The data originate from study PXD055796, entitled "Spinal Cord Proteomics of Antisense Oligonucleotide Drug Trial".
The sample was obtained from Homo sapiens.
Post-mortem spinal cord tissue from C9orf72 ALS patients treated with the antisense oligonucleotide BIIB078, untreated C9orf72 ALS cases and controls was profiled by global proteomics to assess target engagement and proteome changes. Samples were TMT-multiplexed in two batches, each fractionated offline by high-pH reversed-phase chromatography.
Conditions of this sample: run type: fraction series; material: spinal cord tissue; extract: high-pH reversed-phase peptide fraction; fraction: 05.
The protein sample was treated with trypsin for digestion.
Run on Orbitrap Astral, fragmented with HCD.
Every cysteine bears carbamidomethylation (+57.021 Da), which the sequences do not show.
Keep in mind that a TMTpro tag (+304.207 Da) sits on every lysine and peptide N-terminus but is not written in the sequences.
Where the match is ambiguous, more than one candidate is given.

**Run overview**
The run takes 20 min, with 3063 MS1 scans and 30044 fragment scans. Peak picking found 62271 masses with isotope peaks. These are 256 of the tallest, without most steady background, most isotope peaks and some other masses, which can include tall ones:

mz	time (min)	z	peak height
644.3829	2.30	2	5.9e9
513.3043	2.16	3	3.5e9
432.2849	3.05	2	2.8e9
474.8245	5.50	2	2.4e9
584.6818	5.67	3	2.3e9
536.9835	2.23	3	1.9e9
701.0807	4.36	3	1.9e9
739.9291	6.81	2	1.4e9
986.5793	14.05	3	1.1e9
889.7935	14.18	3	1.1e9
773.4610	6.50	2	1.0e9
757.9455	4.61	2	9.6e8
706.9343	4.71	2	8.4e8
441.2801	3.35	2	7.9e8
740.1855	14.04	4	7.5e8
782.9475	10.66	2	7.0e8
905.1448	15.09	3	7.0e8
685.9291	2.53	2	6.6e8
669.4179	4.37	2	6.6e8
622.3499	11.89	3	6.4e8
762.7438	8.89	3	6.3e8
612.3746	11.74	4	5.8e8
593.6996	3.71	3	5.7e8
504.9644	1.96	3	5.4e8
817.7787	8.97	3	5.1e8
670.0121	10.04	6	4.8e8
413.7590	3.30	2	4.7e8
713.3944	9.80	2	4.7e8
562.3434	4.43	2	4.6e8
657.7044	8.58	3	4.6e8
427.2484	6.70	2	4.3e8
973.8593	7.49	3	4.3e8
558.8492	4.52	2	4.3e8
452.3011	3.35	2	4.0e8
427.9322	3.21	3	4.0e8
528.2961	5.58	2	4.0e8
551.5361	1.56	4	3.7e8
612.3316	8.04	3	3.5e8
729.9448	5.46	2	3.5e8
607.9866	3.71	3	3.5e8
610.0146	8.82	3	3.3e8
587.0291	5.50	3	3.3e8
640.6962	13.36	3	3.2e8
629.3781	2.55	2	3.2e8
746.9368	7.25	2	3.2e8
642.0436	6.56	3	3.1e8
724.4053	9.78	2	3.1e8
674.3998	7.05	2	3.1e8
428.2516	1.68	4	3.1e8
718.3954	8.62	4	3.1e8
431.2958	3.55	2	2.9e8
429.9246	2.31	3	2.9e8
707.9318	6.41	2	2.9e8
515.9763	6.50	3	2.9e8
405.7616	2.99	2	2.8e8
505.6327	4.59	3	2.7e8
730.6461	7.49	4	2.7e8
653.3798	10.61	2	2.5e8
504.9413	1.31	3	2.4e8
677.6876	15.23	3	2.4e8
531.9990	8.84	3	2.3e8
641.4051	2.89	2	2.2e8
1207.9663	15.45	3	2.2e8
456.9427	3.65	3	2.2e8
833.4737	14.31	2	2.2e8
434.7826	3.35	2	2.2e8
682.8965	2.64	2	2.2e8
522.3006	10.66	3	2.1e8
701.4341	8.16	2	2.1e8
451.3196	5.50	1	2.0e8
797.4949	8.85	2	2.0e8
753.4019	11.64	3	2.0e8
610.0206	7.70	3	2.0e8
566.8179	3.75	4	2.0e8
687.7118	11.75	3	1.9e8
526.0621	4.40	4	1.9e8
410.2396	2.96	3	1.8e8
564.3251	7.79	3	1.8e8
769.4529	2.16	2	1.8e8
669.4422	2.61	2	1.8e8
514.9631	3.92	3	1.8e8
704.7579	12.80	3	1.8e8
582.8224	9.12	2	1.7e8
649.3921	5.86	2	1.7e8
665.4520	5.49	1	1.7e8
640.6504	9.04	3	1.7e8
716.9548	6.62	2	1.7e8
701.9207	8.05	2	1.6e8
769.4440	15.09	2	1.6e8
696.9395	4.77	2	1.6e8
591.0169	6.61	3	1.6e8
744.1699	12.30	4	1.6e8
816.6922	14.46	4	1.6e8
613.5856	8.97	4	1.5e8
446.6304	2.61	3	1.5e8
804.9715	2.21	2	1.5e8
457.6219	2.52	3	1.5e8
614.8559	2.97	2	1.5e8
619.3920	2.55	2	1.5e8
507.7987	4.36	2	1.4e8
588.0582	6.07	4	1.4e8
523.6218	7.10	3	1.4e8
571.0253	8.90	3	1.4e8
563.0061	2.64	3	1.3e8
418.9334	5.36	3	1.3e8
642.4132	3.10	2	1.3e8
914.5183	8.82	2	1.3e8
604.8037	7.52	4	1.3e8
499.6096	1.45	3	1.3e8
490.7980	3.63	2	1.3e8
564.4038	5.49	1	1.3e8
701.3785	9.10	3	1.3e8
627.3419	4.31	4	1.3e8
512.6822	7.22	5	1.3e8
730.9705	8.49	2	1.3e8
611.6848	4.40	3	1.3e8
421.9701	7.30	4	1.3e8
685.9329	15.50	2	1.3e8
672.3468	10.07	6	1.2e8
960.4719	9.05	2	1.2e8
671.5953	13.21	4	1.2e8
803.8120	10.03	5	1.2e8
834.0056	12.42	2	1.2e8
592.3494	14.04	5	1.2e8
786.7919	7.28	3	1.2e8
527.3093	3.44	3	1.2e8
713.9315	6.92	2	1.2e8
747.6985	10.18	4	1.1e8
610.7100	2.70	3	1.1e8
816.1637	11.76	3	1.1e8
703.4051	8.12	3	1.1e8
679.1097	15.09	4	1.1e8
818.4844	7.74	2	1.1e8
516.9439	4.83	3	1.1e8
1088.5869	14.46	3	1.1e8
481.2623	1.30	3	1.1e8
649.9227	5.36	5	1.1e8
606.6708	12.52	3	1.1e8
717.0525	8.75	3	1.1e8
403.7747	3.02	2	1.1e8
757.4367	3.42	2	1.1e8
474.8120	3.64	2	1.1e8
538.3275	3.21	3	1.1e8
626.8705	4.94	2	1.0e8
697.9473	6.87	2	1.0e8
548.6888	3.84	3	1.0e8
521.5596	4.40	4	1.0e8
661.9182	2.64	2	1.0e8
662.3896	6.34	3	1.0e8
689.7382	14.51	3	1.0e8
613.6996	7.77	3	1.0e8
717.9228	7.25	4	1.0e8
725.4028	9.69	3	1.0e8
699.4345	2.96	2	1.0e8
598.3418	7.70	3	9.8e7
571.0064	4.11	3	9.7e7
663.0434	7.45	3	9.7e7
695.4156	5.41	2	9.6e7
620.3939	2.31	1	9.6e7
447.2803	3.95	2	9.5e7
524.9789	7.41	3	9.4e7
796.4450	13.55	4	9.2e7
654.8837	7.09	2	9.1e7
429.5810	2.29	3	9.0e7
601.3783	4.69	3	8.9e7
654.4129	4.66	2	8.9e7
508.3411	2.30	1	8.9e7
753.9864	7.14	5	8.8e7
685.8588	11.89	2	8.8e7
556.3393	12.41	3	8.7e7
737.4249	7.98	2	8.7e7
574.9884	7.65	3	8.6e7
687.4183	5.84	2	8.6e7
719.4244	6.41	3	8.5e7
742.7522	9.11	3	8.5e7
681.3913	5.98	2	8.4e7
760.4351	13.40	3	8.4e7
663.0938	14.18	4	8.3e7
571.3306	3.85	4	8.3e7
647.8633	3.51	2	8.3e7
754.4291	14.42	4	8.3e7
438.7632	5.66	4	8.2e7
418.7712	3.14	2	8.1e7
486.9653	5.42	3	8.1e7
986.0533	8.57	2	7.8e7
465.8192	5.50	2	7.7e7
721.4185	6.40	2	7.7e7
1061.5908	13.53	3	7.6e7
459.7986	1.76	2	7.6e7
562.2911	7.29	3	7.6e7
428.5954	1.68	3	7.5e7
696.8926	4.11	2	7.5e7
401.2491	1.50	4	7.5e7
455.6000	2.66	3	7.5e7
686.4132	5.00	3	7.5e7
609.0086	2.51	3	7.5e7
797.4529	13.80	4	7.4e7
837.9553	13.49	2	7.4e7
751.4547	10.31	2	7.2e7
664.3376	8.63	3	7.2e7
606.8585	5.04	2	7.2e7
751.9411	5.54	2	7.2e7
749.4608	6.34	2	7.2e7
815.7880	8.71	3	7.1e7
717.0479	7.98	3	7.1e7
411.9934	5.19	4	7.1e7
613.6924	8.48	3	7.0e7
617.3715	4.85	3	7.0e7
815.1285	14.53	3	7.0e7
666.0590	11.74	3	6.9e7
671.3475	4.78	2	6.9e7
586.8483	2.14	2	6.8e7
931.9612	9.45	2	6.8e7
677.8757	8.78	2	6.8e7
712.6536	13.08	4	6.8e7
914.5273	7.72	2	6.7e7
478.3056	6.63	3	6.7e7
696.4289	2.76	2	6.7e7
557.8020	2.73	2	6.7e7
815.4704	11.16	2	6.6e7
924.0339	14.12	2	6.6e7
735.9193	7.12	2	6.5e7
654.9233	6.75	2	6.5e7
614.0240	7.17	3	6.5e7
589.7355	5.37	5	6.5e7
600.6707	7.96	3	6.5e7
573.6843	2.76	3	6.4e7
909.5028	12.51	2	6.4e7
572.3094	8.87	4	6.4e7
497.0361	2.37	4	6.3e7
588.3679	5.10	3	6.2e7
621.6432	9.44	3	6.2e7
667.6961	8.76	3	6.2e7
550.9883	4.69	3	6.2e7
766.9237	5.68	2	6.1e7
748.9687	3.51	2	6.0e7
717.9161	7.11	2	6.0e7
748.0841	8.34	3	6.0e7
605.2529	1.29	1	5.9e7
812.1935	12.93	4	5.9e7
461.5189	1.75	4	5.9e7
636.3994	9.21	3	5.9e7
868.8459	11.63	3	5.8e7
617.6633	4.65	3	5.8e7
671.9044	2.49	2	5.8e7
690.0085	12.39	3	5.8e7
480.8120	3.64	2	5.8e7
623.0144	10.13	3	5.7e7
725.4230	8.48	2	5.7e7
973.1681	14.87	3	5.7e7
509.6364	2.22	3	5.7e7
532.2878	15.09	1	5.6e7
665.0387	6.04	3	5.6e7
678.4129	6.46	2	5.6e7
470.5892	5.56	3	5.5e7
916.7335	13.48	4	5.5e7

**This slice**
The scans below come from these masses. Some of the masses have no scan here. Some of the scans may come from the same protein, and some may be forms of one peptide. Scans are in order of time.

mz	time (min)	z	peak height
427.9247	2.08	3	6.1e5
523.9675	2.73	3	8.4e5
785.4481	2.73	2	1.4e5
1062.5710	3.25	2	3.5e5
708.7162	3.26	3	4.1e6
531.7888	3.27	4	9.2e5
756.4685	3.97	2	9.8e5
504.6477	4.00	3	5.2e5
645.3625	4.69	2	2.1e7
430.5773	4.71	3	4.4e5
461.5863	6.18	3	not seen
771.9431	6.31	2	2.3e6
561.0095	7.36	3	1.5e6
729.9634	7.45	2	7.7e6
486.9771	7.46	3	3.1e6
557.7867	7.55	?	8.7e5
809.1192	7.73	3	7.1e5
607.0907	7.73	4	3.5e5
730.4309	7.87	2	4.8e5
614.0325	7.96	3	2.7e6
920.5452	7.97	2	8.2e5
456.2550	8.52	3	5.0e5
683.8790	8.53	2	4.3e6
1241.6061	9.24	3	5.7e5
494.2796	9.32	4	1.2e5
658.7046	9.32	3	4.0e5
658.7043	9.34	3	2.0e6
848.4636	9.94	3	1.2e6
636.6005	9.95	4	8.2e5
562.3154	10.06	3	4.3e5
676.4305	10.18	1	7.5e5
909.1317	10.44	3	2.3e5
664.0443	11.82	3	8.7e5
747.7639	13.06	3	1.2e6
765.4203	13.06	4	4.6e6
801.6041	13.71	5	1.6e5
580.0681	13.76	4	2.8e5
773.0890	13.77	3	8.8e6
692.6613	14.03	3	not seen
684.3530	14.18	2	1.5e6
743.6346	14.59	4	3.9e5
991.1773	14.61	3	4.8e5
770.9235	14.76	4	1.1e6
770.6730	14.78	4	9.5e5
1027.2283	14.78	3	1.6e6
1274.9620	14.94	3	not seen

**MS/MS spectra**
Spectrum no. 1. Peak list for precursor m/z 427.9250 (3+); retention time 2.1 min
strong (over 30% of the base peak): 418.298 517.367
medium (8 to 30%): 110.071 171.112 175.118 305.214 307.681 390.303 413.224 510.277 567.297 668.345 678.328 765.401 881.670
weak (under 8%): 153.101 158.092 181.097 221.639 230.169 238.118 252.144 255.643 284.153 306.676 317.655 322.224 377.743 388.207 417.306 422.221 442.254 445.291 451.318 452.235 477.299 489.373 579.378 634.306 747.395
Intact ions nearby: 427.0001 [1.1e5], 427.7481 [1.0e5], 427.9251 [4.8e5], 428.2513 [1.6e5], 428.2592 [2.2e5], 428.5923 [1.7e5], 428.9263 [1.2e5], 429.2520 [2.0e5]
Candidate peptides:
1) LVPTGPTHR	0.99
Ion assignments: b1 418.298; b2 517.367; y5 567.297; y6 668.345; H immonium 110.071; y7 765.401; y1 175.118; whole tag 305.214; y4 510.277; a1 390.303; y3 413.224; y4^2 255.643; y5^2 284.153; a2 489.373; y7-18 747.395; y1-17 158.092

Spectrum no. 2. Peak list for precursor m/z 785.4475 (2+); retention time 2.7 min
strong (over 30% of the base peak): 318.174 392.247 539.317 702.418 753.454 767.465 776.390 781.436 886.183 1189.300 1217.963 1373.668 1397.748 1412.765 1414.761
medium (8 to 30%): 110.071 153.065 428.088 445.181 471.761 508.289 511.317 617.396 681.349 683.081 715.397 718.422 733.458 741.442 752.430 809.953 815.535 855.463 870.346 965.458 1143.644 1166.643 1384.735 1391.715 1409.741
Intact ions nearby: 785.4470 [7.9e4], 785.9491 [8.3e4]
Candidate peptides:
1) SFLESHNK	0.95
Ion assignments: b2 539.317; b1 392.247; y3 702.418; b4 781.436; H immonium 110.071; a2 511.317

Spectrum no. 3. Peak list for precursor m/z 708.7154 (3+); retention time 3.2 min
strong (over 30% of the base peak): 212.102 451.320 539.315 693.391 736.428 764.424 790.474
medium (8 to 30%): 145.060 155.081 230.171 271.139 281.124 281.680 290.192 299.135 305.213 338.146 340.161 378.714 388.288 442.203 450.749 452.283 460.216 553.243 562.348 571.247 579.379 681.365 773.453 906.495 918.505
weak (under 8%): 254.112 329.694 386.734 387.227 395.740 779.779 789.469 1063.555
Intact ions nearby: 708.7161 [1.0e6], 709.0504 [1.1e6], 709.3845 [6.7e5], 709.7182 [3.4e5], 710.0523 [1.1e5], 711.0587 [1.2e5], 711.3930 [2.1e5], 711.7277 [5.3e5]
Candidate peptides:
1) FSPGAPGGSGSQPNQK	0.99
Ion assignments: b5 764.424; y4 790.474; y1 451.320; b4 693.391; b2 539.315; a5 736.428; internal PN 212.102; y2 579.379; b1 452.283; y2-17 562.348; internal PGGS 299.135; y4-17 773.453; internal PG 155.081; internal QPN 340.161; y2-17^2 281.680; whole tag 305.213; internal GS 145.060; b7 918.505; y2^2 290.192; y4^2 395.740; y4-17^2 387.227

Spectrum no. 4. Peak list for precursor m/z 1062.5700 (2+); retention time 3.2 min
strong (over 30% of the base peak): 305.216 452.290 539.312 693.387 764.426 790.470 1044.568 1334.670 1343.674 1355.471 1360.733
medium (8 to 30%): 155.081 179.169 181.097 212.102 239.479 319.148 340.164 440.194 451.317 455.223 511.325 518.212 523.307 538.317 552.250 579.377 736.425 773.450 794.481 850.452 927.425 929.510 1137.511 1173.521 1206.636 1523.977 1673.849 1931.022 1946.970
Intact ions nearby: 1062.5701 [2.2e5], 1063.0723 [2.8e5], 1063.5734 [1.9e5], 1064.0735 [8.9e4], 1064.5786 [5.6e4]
Same neutral mass as scan 3, at another charge and at about the same time. Shared peaks include scan 3's b1, b2, b4, b5, y1, y2 and y4.
Candidate peptides:
1) FSPGAPGGSGSQPNQK	0.99
Ion assignments: b5 764.426; y11-17 1343.674; b1 452.290; b4 693.387; y4 790.470; whole tag 305.216; b2 539.312; y7-18 1044.568; b12 1334.670; y4-17 773.450; internal QPN 340.164; a2 511.325; y2 579.377; a5 736.425; y9 1206.636; internal PG 155.081; y1 451.317; internal PN 212.102

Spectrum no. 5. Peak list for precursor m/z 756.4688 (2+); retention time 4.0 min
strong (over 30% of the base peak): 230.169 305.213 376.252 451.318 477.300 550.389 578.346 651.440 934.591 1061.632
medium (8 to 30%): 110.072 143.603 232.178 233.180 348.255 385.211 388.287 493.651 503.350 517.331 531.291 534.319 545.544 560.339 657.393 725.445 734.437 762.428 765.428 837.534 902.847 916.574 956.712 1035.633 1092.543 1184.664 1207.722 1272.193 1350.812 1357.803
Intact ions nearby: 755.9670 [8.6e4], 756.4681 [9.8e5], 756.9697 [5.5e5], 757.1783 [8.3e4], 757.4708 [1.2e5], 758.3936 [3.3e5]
Candidate peptides:
1) ATTPSVTVK	0.99
Ion assignments: y1 451.318; y6 934.591; b1 376.252; b3 578.346; b2 477.300; y2 550.389; y3 651.440; b8 1061.632; whole tag 305.213; b5 762.428; b4-18 657.393; b3-18 560.339; y5 837.534; a1 348.255; y6-18 916.574; y7 1035.633; a5 734.437; internal TPSV 385.211

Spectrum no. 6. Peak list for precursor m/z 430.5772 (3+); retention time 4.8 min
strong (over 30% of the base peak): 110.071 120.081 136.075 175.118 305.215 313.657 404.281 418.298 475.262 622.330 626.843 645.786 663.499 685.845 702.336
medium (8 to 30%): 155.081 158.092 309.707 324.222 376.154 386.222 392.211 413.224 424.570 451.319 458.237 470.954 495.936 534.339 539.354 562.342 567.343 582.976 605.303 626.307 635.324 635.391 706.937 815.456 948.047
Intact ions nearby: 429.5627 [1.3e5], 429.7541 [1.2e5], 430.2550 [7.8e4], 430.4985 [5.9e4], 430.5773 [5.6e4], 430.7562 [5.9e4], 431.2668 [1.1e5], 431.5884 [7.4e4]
Candidate peptides:
1) VYTFNSVR	0.98
Ion assignments: b1 404.281; F immonium 120.081; y4 475.262; Y immonium 136.075; y1 175.118; whole tag 305.215; y5 622.330; a2 539.354; y1-17 158.092; b2 567.343; p-18^3 424.570; y5-17 605.303; y4-17 458.237; b4 815.456

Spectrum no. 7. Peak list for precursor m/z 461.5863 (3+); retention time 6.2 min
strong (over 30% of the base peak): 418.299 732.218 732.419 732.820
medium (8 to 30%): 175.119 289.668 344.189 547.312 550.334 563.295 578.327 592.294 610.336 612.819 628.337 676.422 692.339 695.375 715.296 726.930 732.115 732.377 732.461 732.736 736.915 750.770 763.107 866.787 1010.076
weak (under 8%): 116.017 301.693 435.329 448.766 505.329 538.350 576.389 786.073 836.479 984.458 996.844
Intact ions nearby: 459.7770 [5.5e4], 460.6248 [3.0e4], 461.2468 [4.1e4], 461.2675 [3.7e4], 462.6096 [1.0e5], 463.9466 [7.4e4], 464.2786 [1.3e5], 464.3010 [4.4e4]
Candidate peptides:
1) ICLEIM[+15.9949]QR	0.99
Ion assignments: b1 418.299; y4 563.295; b2 578.327; y5 692.339; y5-64 628.337; y1 175.119; a2 550.334

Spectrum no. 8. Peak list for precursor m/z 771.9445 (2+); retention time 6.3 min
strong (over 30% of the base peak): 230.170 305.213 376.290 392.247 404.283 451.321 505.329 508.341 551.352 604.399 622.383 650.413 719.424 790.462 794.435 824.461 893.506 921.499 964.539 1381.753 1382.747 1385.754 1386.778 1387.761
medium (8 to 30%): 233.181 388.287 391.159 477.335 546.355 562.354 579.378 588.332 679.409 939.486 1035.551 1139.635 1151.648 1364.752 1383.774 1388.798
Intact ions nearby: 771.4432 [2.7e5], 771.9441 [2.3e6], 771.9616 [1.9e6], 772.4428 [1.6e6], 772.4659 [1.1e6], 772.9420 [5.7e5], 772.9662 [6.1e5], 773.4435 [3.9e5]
Candidate peptides:
1) LSVDCVNK	0.60
2) SLVDCVNK	0.35
These differ by one swap of neighbours.
Ion assignments under the best match: b4 719.424; whole tag 305.213; b3 604.399; b2 505.329; y4 824.461; y1 451.321; y5 939.486; a2 477.335
Probable second peptide in the scan: VFQDVAQK, charge 2, m/z 771.96; its peaks: b2 551.352; y2 579.378; y3 650.413; b3 679.409; b4 794.435; b5 893.506; b6 964.539; y7 1139.635

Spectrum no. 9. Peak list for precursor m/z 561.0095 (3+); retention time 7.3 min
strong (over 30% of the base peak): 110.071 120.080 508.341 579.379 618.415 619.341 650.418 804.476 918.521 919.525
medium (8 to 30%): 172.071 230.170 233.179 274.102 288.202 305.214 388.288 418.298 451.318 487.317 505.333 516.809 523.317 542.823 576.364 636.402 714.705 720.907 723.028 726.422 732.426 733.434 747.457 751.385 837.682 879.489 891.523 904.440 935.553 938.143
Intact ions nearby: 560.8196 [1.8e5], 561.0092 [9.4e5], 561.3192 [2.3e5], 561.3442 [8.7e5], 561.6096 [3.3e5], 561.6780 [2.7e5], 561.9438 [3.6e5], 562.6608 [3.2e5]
Candidate peptides:
1) ISIEGNIAAGK	0.99
Ion assignments: y2 508.341; y3 579.379; b6 918.521; b3 618.415; b5 804.476; y4 650.418; b4 747.457; b2 505.333; y1 451.318; b2-18 487.317; b1 418.298; whole tag 305.214; internal GN 172.071

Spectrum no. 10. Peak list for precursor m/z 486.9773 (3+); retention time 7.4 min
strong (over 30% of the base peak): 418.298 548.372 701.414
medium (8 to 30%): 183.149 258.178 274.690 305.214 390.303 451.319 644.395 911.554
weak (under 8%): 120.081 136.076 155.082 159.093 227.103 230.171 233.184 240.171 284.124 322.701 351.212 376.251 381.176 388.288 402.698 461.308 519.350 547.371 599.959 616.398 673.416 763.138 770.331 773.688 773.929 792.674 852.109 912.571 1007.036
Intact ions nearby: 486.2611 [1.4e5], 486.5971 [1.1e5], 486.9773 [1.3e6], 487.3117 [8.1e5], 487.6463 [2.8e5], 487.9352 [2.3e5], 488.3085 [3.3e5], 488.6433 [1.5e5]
Candidate peptides:
1) LPEGPLPK	0.98
Ion assignments: y2 548.372; b1 418.298; b4 701.414; y1 451.319; y2^2 274.690; b6 911.554; whole tag 305.214; b3 644.395; a1 390.303; internal GP 155.082; internal PEG 284.124; internal PE 227.103; internal PEGP 381.176; a4 673.416; a3 616.398

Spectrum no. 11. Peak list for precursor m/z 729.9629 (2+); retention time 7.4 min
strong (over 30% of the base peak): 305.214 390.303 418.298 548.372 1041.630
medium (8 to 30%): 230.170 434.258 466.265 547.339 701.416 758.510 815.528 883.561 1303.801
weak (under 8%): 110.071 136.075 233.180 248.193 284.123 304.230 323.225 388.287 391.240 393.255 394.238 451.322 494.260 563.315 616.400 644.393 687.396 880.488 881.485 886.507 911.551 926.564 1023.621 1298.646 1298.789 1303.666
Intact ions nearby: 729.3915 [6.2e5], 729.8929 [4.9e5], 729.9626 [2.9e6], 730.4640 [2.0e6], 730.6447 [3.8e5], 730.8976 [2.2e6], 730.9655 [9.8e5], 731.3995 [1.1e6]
Same neutral mass as scan 10, in a different charge state and at about the same time. Recurring here: that scan's b1, b3, b4, b6, y1 and y2.
Candidate peptides:
1) LPEGPLPK	0.99
Ion assignments: y2 548.372; b1 418.298; a1 390.303; y7 1041.630; whole tag 305.214; y5 815.528; y4 758.510; b4 701.416; a6 883.561; b6 911.551; internal PEG 284.123; b3 644.393; y1 451.322; y6-18 926.564; a3 616.400; internal PEGPL 494.260; y7-18 1023.621

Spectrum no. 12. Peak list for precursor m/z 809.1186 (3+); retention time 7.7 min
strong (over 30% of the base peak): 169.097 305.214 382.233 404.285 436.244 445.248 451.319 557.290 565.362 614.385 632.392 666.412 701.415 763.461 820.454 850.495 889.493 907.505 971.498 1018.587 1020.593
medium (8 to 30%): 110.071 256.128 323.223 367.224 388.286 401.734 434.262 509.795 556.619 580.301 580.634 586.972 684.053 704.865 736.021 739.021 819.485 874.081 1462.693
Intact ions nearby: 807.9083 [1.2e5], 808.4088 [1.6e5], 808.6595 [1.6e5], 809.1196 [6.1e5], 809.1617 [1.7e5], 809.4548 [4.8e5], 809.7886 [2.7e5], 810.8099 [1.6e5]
Candidate peptides:
1) VLDTSSLTQSAPASPTNK	0.99
Ion assignments: y1 451.319; y7 1018.587; y4 763.461; b7 1020.593; y2 565.362; b3 632.392; b6-18 889.493; b6 907.505; whole tag 305.214; b1 404.285; internal AP 169.097; b3-18 614.385; y4^2 382.233; y5 850.495; y3 666.412; y7^2 509.795; internal SAP 256.128

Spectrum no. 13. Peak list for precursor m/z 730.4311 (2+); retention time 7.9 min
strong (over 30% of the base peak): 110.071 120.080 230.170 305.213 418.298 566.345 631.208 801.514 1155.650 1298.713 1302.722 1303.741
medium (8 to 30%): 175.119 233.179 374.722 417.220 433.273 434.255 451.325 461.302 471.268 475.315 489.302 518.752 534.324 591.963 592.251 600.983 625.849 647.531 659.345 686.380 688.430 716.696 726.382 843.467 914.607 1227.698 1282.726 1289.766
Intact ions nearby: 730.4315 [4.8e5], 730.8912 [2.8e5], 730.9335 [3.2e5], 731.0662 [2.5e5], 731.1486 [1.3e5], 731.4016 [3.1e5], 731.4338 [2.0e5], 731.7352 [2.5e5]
Candidate peptides:
1) LAQALLEQGGR	0.99
Ion assignments: whole tag 305.213; b5 801.514; b1 418.298; y8 843.467; b6 914.607; y1 175.119; y4 417.220; b4 688.430; y6 659.345

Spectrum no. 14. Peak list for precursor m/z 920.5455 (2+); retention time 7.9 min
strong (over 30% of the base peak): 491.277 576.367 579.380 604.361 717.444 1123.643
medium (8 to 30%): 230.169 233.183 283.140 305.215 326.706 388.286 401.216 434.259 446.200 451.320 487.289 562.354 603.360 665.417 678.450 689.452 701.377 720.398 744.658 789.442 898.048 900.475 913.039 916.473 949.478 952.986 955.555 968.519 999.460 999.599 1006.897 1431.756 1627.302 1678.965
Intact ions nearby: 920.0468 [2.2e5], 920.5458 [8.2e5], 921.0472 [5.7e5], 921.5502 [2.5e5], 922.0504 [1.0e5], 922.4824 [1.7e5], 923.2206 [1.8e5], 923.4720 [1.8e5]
Candidate peptides:
1) EGIIPANYVQK	0.99
Ion assignments: b3 604.361; b4 717.444; b2 491.277; y2 579.380; y7 1123.643; a3 576.367; y1 451.320; whole tag 305.215; b1 434.259; internal PAN 283.140; y5 955.555; y2-17 562.354; y3 678.450; a4 689.452

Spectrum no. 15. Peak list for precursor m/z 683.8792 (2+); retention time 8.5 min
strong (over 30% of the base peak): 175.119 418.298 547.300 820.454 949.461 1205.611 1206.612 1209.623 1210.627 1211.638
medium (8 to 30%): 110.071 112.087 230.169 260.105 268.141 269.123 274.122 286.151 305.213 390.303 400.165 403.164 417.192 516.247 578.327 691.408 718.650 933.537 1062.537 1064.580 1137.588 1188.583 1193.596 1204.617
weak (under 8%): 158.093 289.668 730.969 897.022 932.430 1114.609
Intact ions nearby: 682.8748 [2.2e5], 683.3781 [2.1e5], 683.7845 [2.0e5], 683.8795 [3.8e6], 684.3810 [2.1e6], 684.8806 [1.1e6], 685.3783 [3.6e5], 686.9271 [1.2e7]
Against scan 7, this peptide measures about 15.99 Da lighter. Recurring here: that scan's b1, b2 and y1. Shifted by that mass: that scan's y4 to 547.300.
Candidate peptides:
1) ICLEIMQR	0.99
Ion assignments: y1 175.119; b4 820.454; y4 547.300; b1 418.298; y7 949.461; b5 933.537; b3 691.408; internal CLE 403.164; y2-17 286.151; b2 578.327; whole tag 305.213; a1 390.303; R-17 immonium 112.087; y3-17 417.192; b6 1064.580; internal CLEI 516.247; y1-17 158.093; y7-17 932.430

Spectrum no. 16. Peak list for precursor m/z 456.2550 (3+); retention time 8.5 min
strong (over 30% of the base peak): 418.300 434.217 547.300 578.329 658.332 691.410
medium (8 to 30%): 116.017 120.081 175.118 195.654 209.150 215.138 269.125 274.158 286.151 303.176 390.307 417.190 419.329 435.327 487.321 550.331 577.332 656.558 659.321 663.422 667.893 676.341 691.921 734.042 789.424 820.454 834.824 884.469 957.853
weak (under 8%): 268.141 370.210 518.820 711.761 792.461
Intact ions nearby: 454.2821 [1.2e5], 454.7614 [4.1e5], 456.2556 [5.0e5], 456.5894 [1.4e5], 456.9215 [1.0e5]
Same neutral mass as scan 15, at another charge and at about the same time. The peaks in common include scan 15's b1, b2, b3, b4, y1 and y4.
Candidate peptides:
1) ICLEIMQR	0.99
Ion assignments: b2 578.329; b1 418.300; y4 547.300; y3 434.217; b3 691.410; y5-18 658.332; y1 175.118; b4 820.454; y2-17 286.151; y5 676.341; y2 303.176; y6 789.424; y5-17 659.321; y3-17 417.190; a1 390.307; a3 663.422; a2 550.331; a4 792.461

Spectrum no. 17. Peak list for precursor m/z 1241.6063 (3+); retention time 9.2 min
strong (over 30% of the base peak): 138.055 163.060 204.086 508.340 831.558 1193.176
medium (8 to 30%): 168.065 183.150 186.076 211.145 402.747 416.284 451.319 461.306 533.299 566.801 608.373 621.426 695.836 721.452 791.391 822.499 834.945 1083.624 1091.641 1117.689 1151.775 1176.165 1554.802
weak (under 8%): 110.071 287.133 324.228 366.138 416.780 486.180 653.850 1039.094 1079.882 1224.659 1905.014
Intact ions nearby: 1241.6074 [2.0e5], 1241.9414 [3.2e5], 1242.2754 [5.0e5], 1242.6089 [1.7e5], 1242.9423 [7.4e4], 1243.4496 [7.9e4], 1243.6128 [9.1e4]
Candidate peptides:
1) GVFITN[+1540.5285]ETGQPLIGK	0.90
Ion assignments: HexNAc oxonium 204.086; HexNAc fragment oxonium 138.055; y2 508.340; y5 831.558; Y1^2 1193.176; HexNAc-2H2O oxonium 168.065; b4 721.452; y3 621.426; Y0^2 1091.641; b5 822.499; HexNAc-H2O oxonium 186.076; y1 451.319; b3 608.373; y8 1117.689; internal PL 211.145; b2 461.306; internal PL-28 183.150; y5^2 416.284; HexHexNAc oxonium 366.138; internal PLI 324.228; internal TGQ 287.133

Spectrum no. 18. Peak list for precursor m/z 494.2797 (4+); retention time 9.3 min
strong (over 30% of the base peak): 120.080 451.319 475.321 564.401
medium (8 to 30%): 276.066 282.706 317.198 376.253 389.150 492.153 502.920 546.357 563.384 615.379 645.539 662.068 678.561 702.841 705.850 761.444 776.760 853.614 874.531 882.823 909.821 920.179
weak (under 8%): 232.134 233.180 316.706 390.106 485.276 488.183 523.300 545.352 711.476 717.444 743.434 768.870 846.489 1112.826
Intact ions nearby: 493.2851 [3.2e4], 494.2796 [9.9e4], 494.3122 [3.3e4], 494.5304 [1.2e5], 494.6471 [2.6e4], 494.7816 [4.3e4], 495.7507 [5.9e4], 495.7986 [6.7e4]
Candidate peptides:
1) AVASQLDCNFLK	0.99
Ion assignments: y1 451.319; F immonium 120.080; y2 564.401; b2 475.321; b1 376.253; b3 546.357; internal DC 276.066; b5 761.444; y2^2 282.706; b6 874.531; b4-18 615.379; internal LDC 389.150; y3 711.476; internal DCN 390.106; b5-18 743.434

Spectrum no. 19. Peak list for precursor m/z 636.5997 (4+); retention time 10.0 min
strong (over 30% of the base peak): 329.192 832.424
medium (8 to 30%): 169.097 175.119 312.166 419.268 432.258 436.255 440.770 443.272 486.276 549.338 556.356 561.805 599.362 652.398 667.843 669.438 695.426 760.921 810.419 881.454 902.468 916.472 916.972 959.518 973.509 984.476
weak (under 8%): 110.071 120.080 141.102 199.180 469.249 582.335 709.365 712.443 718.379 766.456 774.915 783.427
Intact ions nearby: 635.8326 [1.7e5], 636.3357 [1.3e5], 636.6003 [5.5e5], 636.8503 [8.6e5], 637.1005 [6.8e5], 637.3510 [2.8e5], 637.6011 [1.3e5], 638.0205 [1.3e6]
Candidate peptides:
1) MIMATNRPDTLDPALLR[+0.9840]PGR	0.90
Ion assignments: b12^2 832.424; y3 329.192; b14^2 M+1 916.972; b14^2 916.472; b2 549.338; internal PA 169.097; b9^2 667.843; y4 486.276; b1 436.255; y5 599.362; y1 175.119; y8^2 440.770; b7^2 561.805; y3-17 312.166; y8-17^2 432.258; y6-17 695.426; y5-17 582.335; internal PA-28 141.102; b10-18^2 709.365; b11^2 774.915; y7-17 766.456; y6 712.443; b10^2 718.379; y4-17 469.249

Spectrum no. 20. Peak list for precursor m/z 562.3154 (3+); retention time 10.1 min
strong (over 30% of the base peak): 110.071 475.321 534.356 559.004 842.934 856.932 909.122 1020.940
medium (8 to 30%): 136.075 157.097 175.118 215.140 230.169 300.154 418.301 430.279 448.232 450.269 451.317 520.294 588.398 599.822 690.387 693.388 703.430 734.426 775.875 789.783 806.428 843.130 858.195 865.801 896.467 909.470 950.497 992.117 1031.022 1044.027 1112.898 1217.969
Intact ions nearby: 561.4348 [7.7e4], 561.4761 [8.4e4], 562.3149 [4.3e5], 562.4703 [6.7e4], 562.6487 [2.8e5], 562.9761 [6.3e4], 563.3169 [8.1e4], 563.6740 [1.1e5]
Candidate peptides:
1) VALDM[+15.9949]TTLTIMR	0.99
Ion assignments: b2 475.321; b4 703.430; y6 734.426; y4 520.294; y1 175.118; b3 588.398

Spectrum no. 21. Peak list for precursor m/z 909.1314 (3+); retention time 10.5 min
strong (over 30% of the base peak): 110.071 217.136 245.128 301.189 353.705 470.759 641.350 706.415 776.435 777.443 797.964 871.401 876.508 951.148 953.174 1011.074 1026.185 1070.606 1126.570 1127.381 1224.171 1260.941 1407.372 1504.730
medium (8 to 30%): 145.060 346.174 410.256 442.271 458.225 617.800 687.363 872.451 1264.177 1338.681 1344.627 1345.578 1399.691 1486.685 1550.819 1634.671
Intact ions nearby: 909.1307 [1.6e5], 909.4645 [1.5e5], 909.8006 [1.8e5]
Candidate peptides:
1) GVSASAVPFTPSSPLLSCSQEGSR	0.60
Ion assignments: y2-17 245.128; b7 876.508; y14 1504.730; b5 706.415; b6 777.443; internal PFT 346.174; y14-18 1486.685

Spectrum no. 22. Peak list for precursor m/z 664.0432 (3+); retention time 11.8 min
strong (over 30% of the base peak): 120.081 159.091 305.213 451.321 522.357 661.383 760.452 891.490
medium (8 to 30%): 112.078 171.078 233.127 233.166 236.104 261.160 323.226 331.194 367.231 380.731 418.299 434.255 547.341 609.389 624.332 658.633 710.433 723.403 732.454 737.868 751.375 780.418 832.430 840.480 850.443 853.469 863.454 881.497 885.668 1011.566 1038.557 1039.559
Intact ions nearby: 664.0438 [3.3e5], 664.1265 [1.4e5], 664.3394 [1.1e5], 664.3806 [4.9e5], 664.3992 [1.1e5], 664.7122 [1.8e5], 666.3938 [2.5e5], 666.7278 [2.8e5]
Candidate peptides:
1) ELNVMFIETSAK	0.99
Ion assignments: b3 661.383; b4 760.452; F immonium 120.081; y1 451.321; b5 891.490; whole tag 305.213; y2 522.357; internal FI-28 233.166; b2 547.341; y4 710.433; b6 1038.557; y3 609.389; internal FI 261.160; a4 732.454; b1 434.255

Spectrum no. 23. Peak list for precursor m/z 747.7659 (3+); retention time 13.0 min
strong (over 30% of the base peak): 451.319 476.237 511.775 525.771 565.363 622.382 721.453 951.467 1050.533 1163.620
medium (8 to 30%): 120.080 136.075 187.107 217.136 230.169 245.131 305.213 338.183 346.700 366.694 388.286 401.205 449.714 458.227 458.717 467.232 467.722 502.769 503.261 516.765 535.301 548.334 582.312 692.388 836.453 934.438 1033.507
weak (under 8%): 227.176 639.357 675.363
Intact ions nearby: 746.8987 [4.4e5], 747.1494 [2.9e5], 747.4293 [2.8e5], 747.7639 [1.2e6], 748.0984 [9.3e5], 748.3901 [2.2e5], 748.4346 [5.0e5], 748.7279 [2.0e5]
Candidate peptides:
1) TER[+0.9840]GSDVIIMLVGNK	0.70
Ion assignments: y3 622.382; b7 1050.533; b6 951.467; b6^2 476.237; b7^2 525.771; y1 451.319; b8 1163.620; y2 565.363; y4 721.453; b6-17^2 467.722; b8^2 582.312; whole tag 305.213; b6-17 934.438; internal IM-28 217.136; b2 535.301; b4-17^2 366.694; b7-17 1033.507; b3^2 346.700; internal IM 245.131; b3-17^2 338.183; y2-17 548.334; b7-18^2 516.765; b3 692.388; b6-18^2 467.232; internal II 227.176; b3-17 675.363

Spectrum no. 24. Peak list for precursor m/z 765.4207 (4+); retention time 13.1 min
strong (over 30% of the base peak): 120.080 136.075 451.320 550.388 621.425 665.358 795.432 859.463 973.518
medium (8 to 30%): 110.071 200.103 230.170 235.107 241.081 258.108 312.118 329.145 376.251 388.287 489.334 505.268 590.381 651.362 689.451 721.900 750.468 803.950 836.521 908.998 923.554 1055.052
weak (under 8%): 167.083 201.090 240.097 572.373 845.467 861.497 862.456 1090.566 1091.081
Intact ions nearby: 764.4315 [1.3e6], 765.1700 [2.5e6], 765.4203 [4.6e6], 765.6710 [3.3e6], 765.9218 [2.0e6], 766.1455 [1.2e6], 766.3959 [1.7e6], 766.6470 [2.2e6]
Candidate peptides:
1) AITVFSPDGHLFQVEYAQEAVK picked at isotope +1	0.99
Ion assignments: y1 451.320; Y immonium 136.075; b15^2 973.518; y2 550.388; b13^2 859.463; b10^2 665.358; F immonium 120.080; y3 621.425; b12^2 795.432; b4 689.451; b11^2 721.900; b14^2 908.998; y4 750.468; b3 590.381; b6 923.554; H immonium 110.071; b2 489.334; b5 836.521; internal AQE 329.145; internal AQ 200.103; internal QE 258.108; internal FS 235.107; b1 376.251; b16^2 1055.052; b3-18 572.373; internal QE-18 240.097; b17^2 1090.566; y5-17 861.497

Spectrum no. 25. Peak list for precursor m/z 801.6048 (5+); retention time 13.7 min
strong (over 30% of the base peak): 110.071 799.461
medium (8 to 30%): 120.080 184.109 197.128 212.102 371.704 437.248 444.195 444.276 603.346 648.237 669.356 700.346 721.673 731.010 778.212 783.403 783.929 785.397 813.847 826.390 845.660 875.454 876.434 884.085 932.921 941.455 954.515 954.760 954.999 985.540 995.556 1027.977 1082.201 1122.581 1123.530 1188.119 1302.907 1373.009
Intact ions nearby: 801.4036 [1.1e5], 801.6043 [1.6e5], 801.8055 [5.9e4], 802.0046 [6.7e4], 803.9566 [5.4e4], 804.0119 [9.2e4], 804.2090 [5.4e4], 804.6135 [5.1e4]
Candidate peptides:
1) M[+15.9949]LDSGADYLHLDVMDGHFVPNITFGHPVVESLR picked at isotope +2	0.45
Ion assignments: H immonium 110.071; y7 799.461; y18^3 669.356; b17^3 731.010; F immonium 120.080; y5 603.346; b14^2 941.455; b12^2 826.390

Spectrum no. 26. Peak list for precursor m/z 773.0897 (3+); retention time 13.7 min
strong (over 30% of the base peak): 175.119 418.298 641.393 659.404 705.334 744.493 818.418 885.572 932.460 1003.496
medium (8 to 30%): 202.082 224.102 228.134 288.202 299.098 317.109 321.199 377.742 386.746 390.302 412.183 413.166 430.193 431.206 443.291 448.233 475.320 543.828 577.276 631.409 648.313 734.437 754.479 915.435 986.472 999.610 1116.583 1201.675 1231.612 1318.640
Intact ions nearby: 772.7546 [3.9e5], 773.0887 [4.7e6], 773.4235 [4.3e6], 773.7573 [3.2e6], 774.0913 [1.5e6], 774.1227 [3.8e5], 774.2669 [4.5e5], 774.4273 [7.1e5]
Candidate peptides:
1) IGPSILNSDLANLGAECLR	0.99
Ion assignments: y6 705.334; b4 659.404; b1 418.298; b4-18 641.393; y9 1003.496; y8 932.460; b6 885.572; y1 175.119; y7 818.418; b2 475.320; y10 1116.583; internal NS 202.082; y3 448.233; b9 1201.675; internal LN 228.134; y5 648.313; internal NSD 317.109; b5-18 754.479; y4 577.276; y3-17 431.206; a1 390.302; y9-17 986.472; y8-17 915.435; y12 1318.640; b7 999.610; y11 1231.612; internal LNSD 430.193; a4 631.409; internal NSD-18 299.098; y2 288.202

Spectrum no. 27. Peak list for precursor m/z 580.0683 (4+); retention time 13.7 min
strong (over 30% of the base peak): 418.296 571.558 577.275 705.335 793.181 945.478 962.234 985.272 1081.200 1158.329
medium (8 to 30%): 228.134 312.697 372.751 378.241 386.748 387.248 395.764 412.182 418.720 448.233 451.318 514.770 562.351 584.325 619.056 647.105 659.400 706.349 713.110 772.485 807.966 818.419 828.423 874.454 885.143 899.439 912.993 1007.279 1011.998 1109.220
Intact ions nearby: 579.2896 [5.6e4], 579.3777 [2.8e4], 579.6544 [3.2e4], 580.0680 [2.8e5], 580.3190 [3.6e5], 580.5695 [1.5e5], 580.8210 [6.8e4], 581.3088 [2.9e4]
Same neutral mass as scan 26, at another charge and at about the same time. Recurring here: that scan's b1, b4, y3, y4, y6 and y7.
Candidate peptides:
1) IGPSILNSDLANLGAECLR	0.90
Ion assignments: y6 705.335; b1 418.296; y4 577.275; b4 659.400; b5 772.485; y7 818.419; y3 448.233

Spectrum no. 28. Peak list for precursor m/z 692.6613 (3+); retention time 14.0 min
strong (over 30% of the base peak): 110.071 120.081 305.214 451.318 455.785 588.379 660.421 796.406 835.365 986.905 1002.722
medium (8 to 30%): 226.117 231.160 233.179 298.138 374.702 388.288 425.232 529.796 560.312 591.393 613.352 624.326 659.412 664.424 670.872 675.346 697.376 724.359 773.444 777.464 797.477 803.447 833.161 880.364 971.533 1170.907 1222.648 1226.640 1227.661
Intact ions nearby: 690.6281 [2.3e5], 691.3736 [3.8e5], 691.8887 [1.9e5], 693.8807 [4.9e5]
Candidate peptides:
1) MPNTFMAVAMDLCDR	0.60
Ion assignments: F immonium 120.081; whole tag 305.214; y7 880.364

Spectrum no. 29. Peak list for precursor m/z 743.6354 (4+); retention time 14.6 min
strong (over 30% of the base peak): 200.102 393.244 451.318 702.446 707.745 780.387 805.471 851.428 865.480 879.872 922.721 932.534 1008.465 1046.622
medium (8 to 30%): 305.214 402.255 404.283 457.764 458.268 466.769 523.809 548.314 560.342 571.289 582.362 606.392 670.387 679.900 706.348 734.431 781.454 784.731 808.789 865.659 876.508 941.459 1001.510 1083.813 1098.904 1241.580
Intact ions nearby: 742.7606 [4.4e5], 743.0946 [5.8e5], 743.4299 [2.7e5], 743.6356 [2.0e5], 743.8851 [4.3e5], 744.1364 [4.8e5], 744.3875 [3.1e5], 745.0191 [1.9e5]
Candidate peptides:
1) VSCEAPGDGDPFQGLLSGVAQMK	0.90
Ion assignments: y1 451.318; b5 851.428; b4 780.387; b1 404.283; y2 582.362; whole tag 305.214; y4 781.454

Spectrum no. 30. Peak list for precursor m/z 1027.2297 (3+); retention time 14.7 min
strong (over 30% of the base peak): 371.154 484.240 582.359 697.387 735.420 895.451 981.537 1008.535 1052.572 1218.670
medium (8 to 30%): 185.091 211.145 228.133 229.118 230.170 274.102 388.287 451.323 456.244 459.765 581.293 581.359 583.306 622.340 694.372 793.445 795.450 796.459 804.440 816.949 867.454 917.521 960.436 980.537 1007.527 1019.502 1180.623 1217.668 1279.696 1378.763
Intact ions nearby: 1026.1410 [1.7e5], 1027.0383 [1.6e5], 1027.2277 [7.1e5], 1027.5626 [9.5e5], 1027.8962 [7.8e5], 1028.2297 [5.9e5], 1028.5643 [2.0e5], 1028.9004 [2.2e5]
Candidate peptides:
1) TTDLCIPLPSADLVVQAGQVDMK	0.99
Ion assignments: internal PSAD 371.154; b6 1008.535; b8 1218.670; b5 895.451; y3 697.387; y6 981.537; y2 582.359; internal PSADL 484.240; y7 1052.572; b4 735.420; y1 451.323; y9 1279.696; y4 796.459; internal PLPSAD 581.293; b3 622.340; y8 1180.623; internal IP 211.145; a6 980.537; internal PS 185.091; internal PSADLV 583.306; internal DL 229.118; y10 1378.763; internal SAD 274.102; a5 867.454; internal VQ 228.133

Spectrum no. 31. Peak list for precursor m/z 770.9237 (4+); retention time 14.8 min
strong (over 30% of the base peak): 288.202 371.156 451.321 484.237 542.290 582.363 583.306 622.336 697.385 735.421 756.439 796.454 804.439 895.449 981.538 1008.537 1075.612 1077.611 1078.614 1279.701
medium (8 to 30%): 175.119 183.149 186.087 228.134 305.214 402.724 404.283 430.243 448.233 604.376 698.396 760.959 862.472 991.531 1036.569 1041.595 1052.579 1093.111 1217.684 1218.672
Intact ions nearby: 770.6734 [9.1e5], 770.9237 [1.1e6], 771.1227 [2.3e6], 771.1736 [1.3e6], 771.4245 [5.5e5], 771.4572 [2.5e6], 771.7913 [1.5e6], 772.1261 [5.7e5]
Candidate peptides:
1) TTDLCIPLPSADLVVQAGQVDMK picked at isotope +1	0.99
Ion assignments: b3 622.336; b5 895.449; y3 697.385; y1 451.321; b4 735.421; internal PSAD 371.156; b6 1008.537; y2 582.363; internal PSADLV 583.306; y6 981.538; y4 796.454; y9 1279.701; internal PSADL 484.237; y17^2 1036.569; whole tag 305.214; internal GQ 186.087; y7 1052.579; internal VQ 228.134; y18^2 1093.111; b8 1218.672

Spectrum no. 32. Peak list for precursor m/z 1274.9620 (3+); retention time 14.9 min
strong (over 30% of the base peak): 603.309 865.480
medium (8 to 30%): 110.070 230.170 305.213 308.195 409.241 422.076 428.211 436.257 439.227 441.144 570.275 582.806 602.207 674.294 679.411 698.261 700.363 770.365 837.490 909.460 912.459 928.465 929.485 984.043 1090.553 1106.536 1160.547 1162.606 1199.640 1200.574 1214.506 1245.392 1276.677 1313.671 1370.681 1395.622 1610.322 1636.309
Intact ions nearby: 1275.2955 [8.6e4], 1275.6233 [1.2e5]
Candidate peptides:
1) LSCSLPGSCEAGPPLTFSWTGNALSPLDPETTR	0.60
Ion assignments: y5 603.309; b5 865.480; y8 928.465; y12 1313.671; y13 1370.681; y11 1199.640; whole tag 305.213; internal PPL 308.195

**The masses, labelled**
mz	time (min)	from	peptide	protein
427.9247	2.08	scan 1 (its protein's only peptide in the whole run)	LVPTGPTHR	ZDHHC5 (rests on one peptide)
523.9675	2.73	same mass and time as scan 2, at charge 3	SFLESHNK	PEA15
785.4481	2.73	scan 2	SFLESHNK	PEA15
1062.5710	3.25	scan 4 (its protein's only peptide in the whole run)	FSPGAPGGSGSQPNQK	ZYX (rests on one peptide)
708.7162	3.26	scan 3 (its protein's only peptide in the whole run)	FSPGAPGGSGSQPNQK	ZYX (rests on one peptide)
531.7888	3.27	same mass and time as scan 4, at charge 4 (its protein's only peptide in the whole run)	FSPGAPGGSGSQPNQK	ZYX (rests on one peptide)
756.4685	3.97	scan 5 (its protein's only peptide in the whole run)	ATTPSVTVK	HECW1 (rests on one peptide)
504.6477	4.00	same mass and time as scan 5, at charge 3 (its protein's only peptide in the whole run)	ATTPSVTVK	HECW1 (rests on one peptide)
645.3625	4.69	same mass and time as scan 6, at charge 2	VYTFNSVR	ATP2B4 (or a close relative)
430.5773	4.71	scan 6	VYTFNSVR	ATP2B4 (or a close relative)
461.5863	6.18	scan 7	ICLEIM[+15.9949]QR	HDLBP
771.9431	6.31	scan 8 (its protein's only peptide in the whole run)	LSVDCVNK (uncertain)	SYNPR, if the peptide is right (rests on one peptide)
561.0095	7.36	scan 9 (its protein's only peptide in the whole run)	ISIEGNIAAGK	DCK (rests on one peptide)
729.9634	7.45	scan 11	LPEGPLPK	AHNAK2
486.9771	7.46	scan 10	LPEGPLPK	AHNAK2
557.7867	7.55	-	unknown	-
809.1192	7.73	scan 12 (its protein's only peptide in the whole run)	VLDTSSLTQSAPASPTNK	RPTOR (rests on one peptide)
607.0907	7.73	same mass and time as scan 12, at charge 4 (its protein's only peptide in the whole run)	VLDTSSLTQSAPASPTNK	RPTOR (rests on one peptide)
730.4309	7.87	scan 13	LAQALLEQGGR	ANKLE2
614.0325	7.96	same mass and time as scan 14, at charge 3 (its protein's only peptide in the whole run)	EGIIPANYVQK	CSK (rests on one peptide)
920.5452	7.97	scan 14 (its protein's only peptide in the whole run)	EGIIPANYVQK	CSK (rests on one peptide)
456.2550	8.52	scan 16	ICLEIMQR	HDLBP
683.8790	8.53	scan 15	ICLEIMQR	HDLBP
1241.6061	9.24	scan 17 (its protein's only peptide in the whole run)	GVFITN[+1540.5285]ETGQPLIGK	GAA (rests on one peptide)
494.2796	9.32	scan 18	AVASQLDCNFLK	PSMC6
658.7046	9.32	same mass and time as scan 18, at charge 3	AVASQLDCNFLK	PSMC6
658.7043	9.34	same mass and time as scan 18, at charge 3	AVASQLDCNFLK	PSMC6
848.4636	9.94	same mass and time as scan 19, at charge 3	MIMATNRPDTLDPALLR[+0.9840]PGR	PSMC6
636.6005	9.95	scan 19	MIMATNRPDTLDPALLR[+0.9840]PGR	PSMC6
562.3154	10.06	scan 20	VALDM[+15.9949]TTLTIMR	PSMC6
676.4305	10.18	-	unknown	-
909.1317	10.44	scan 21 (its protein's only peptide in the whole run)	GVSASAVPFTPSSPLLSCSQEGSR (uncertain)	GIT1, if the peptide is right (rests on one peptide)
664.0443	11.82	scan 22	ELNVMFIETSAK	RAB6A
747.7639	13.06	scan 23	TER[+0.9840]GSDVIIMLVGNK (uncertain)	RAB6A (or a close relative), if the peptide is right
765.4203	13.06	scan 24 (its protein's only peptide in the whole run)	AITVFSPDGHLFQVEYAQEAVK picked at isotope +1	PSMA8 (or a close relative) (rests on one peptide)
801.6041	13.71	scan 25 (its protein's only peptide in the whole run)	M[+15.9949]LDSGADYLHLDVMDGHFVPNITFGHPVVESLR picked at isotope +2 (only a guess)	RPE (or a close relative), if the peptide is right (rests on one peptide)
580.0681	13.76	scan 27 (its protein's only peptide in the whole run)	IGPSILNSDLANLGAECLR	RPE (rests on one peptide)
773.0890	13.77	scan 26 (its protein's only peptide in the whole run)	IGPSILNSDLANLGAECLR	RPE (rests on one peptide)
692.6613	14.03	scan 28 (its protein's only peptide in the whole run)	MPNTFMAVAMDLCDR (uncertain)	SIAE, if the peptide is right (rests on one peptide)
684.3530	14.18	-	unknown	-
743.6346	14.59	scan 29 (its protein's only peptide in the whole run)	VSCEAPGDGDPFQGLLSGVAQMK	GON7 (rests on one peptide)
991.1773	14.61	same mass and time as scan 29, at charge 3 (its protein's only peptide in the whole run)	VSCEAPGDGDPFQGLLSGVAQMK	GON7 (rests on one peptide)
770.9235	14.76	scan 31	TTDLCIPLPSADLVVQAGQVDMK picked at isotope +1	AHNAK2
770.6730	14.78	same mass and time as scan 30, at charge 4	TTDLCIPLPSADLVVQAGQVDMK	AHNAK2
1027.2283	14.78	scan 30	TTDLCIPLPSADLVVQAGQVDMK	AHNAK2
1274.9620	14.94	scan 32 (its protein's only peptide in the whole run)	LSCSLPGSCEAGPPLTFSWTGNALSPLDPETTR (uncertain)	SIGLEC5 (or a close relative), if the peptide is right (rests on one peptide)

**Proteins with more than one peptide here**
- Scans 10, 11, 30 and 31: 2 peptides of Protein AHNAK2 (AHNAK2, Q8IVF2). These scans cover residues 1868-1890 and 4201-4208 of its 5795 residues.
- Scans 18, 19 and 20: 3 peptides of 26S proteasome regulatory subunit 10B (PSMC6, P62333). These scans cover residues 98-109, 186-197 and 275-294 of its 389 residues.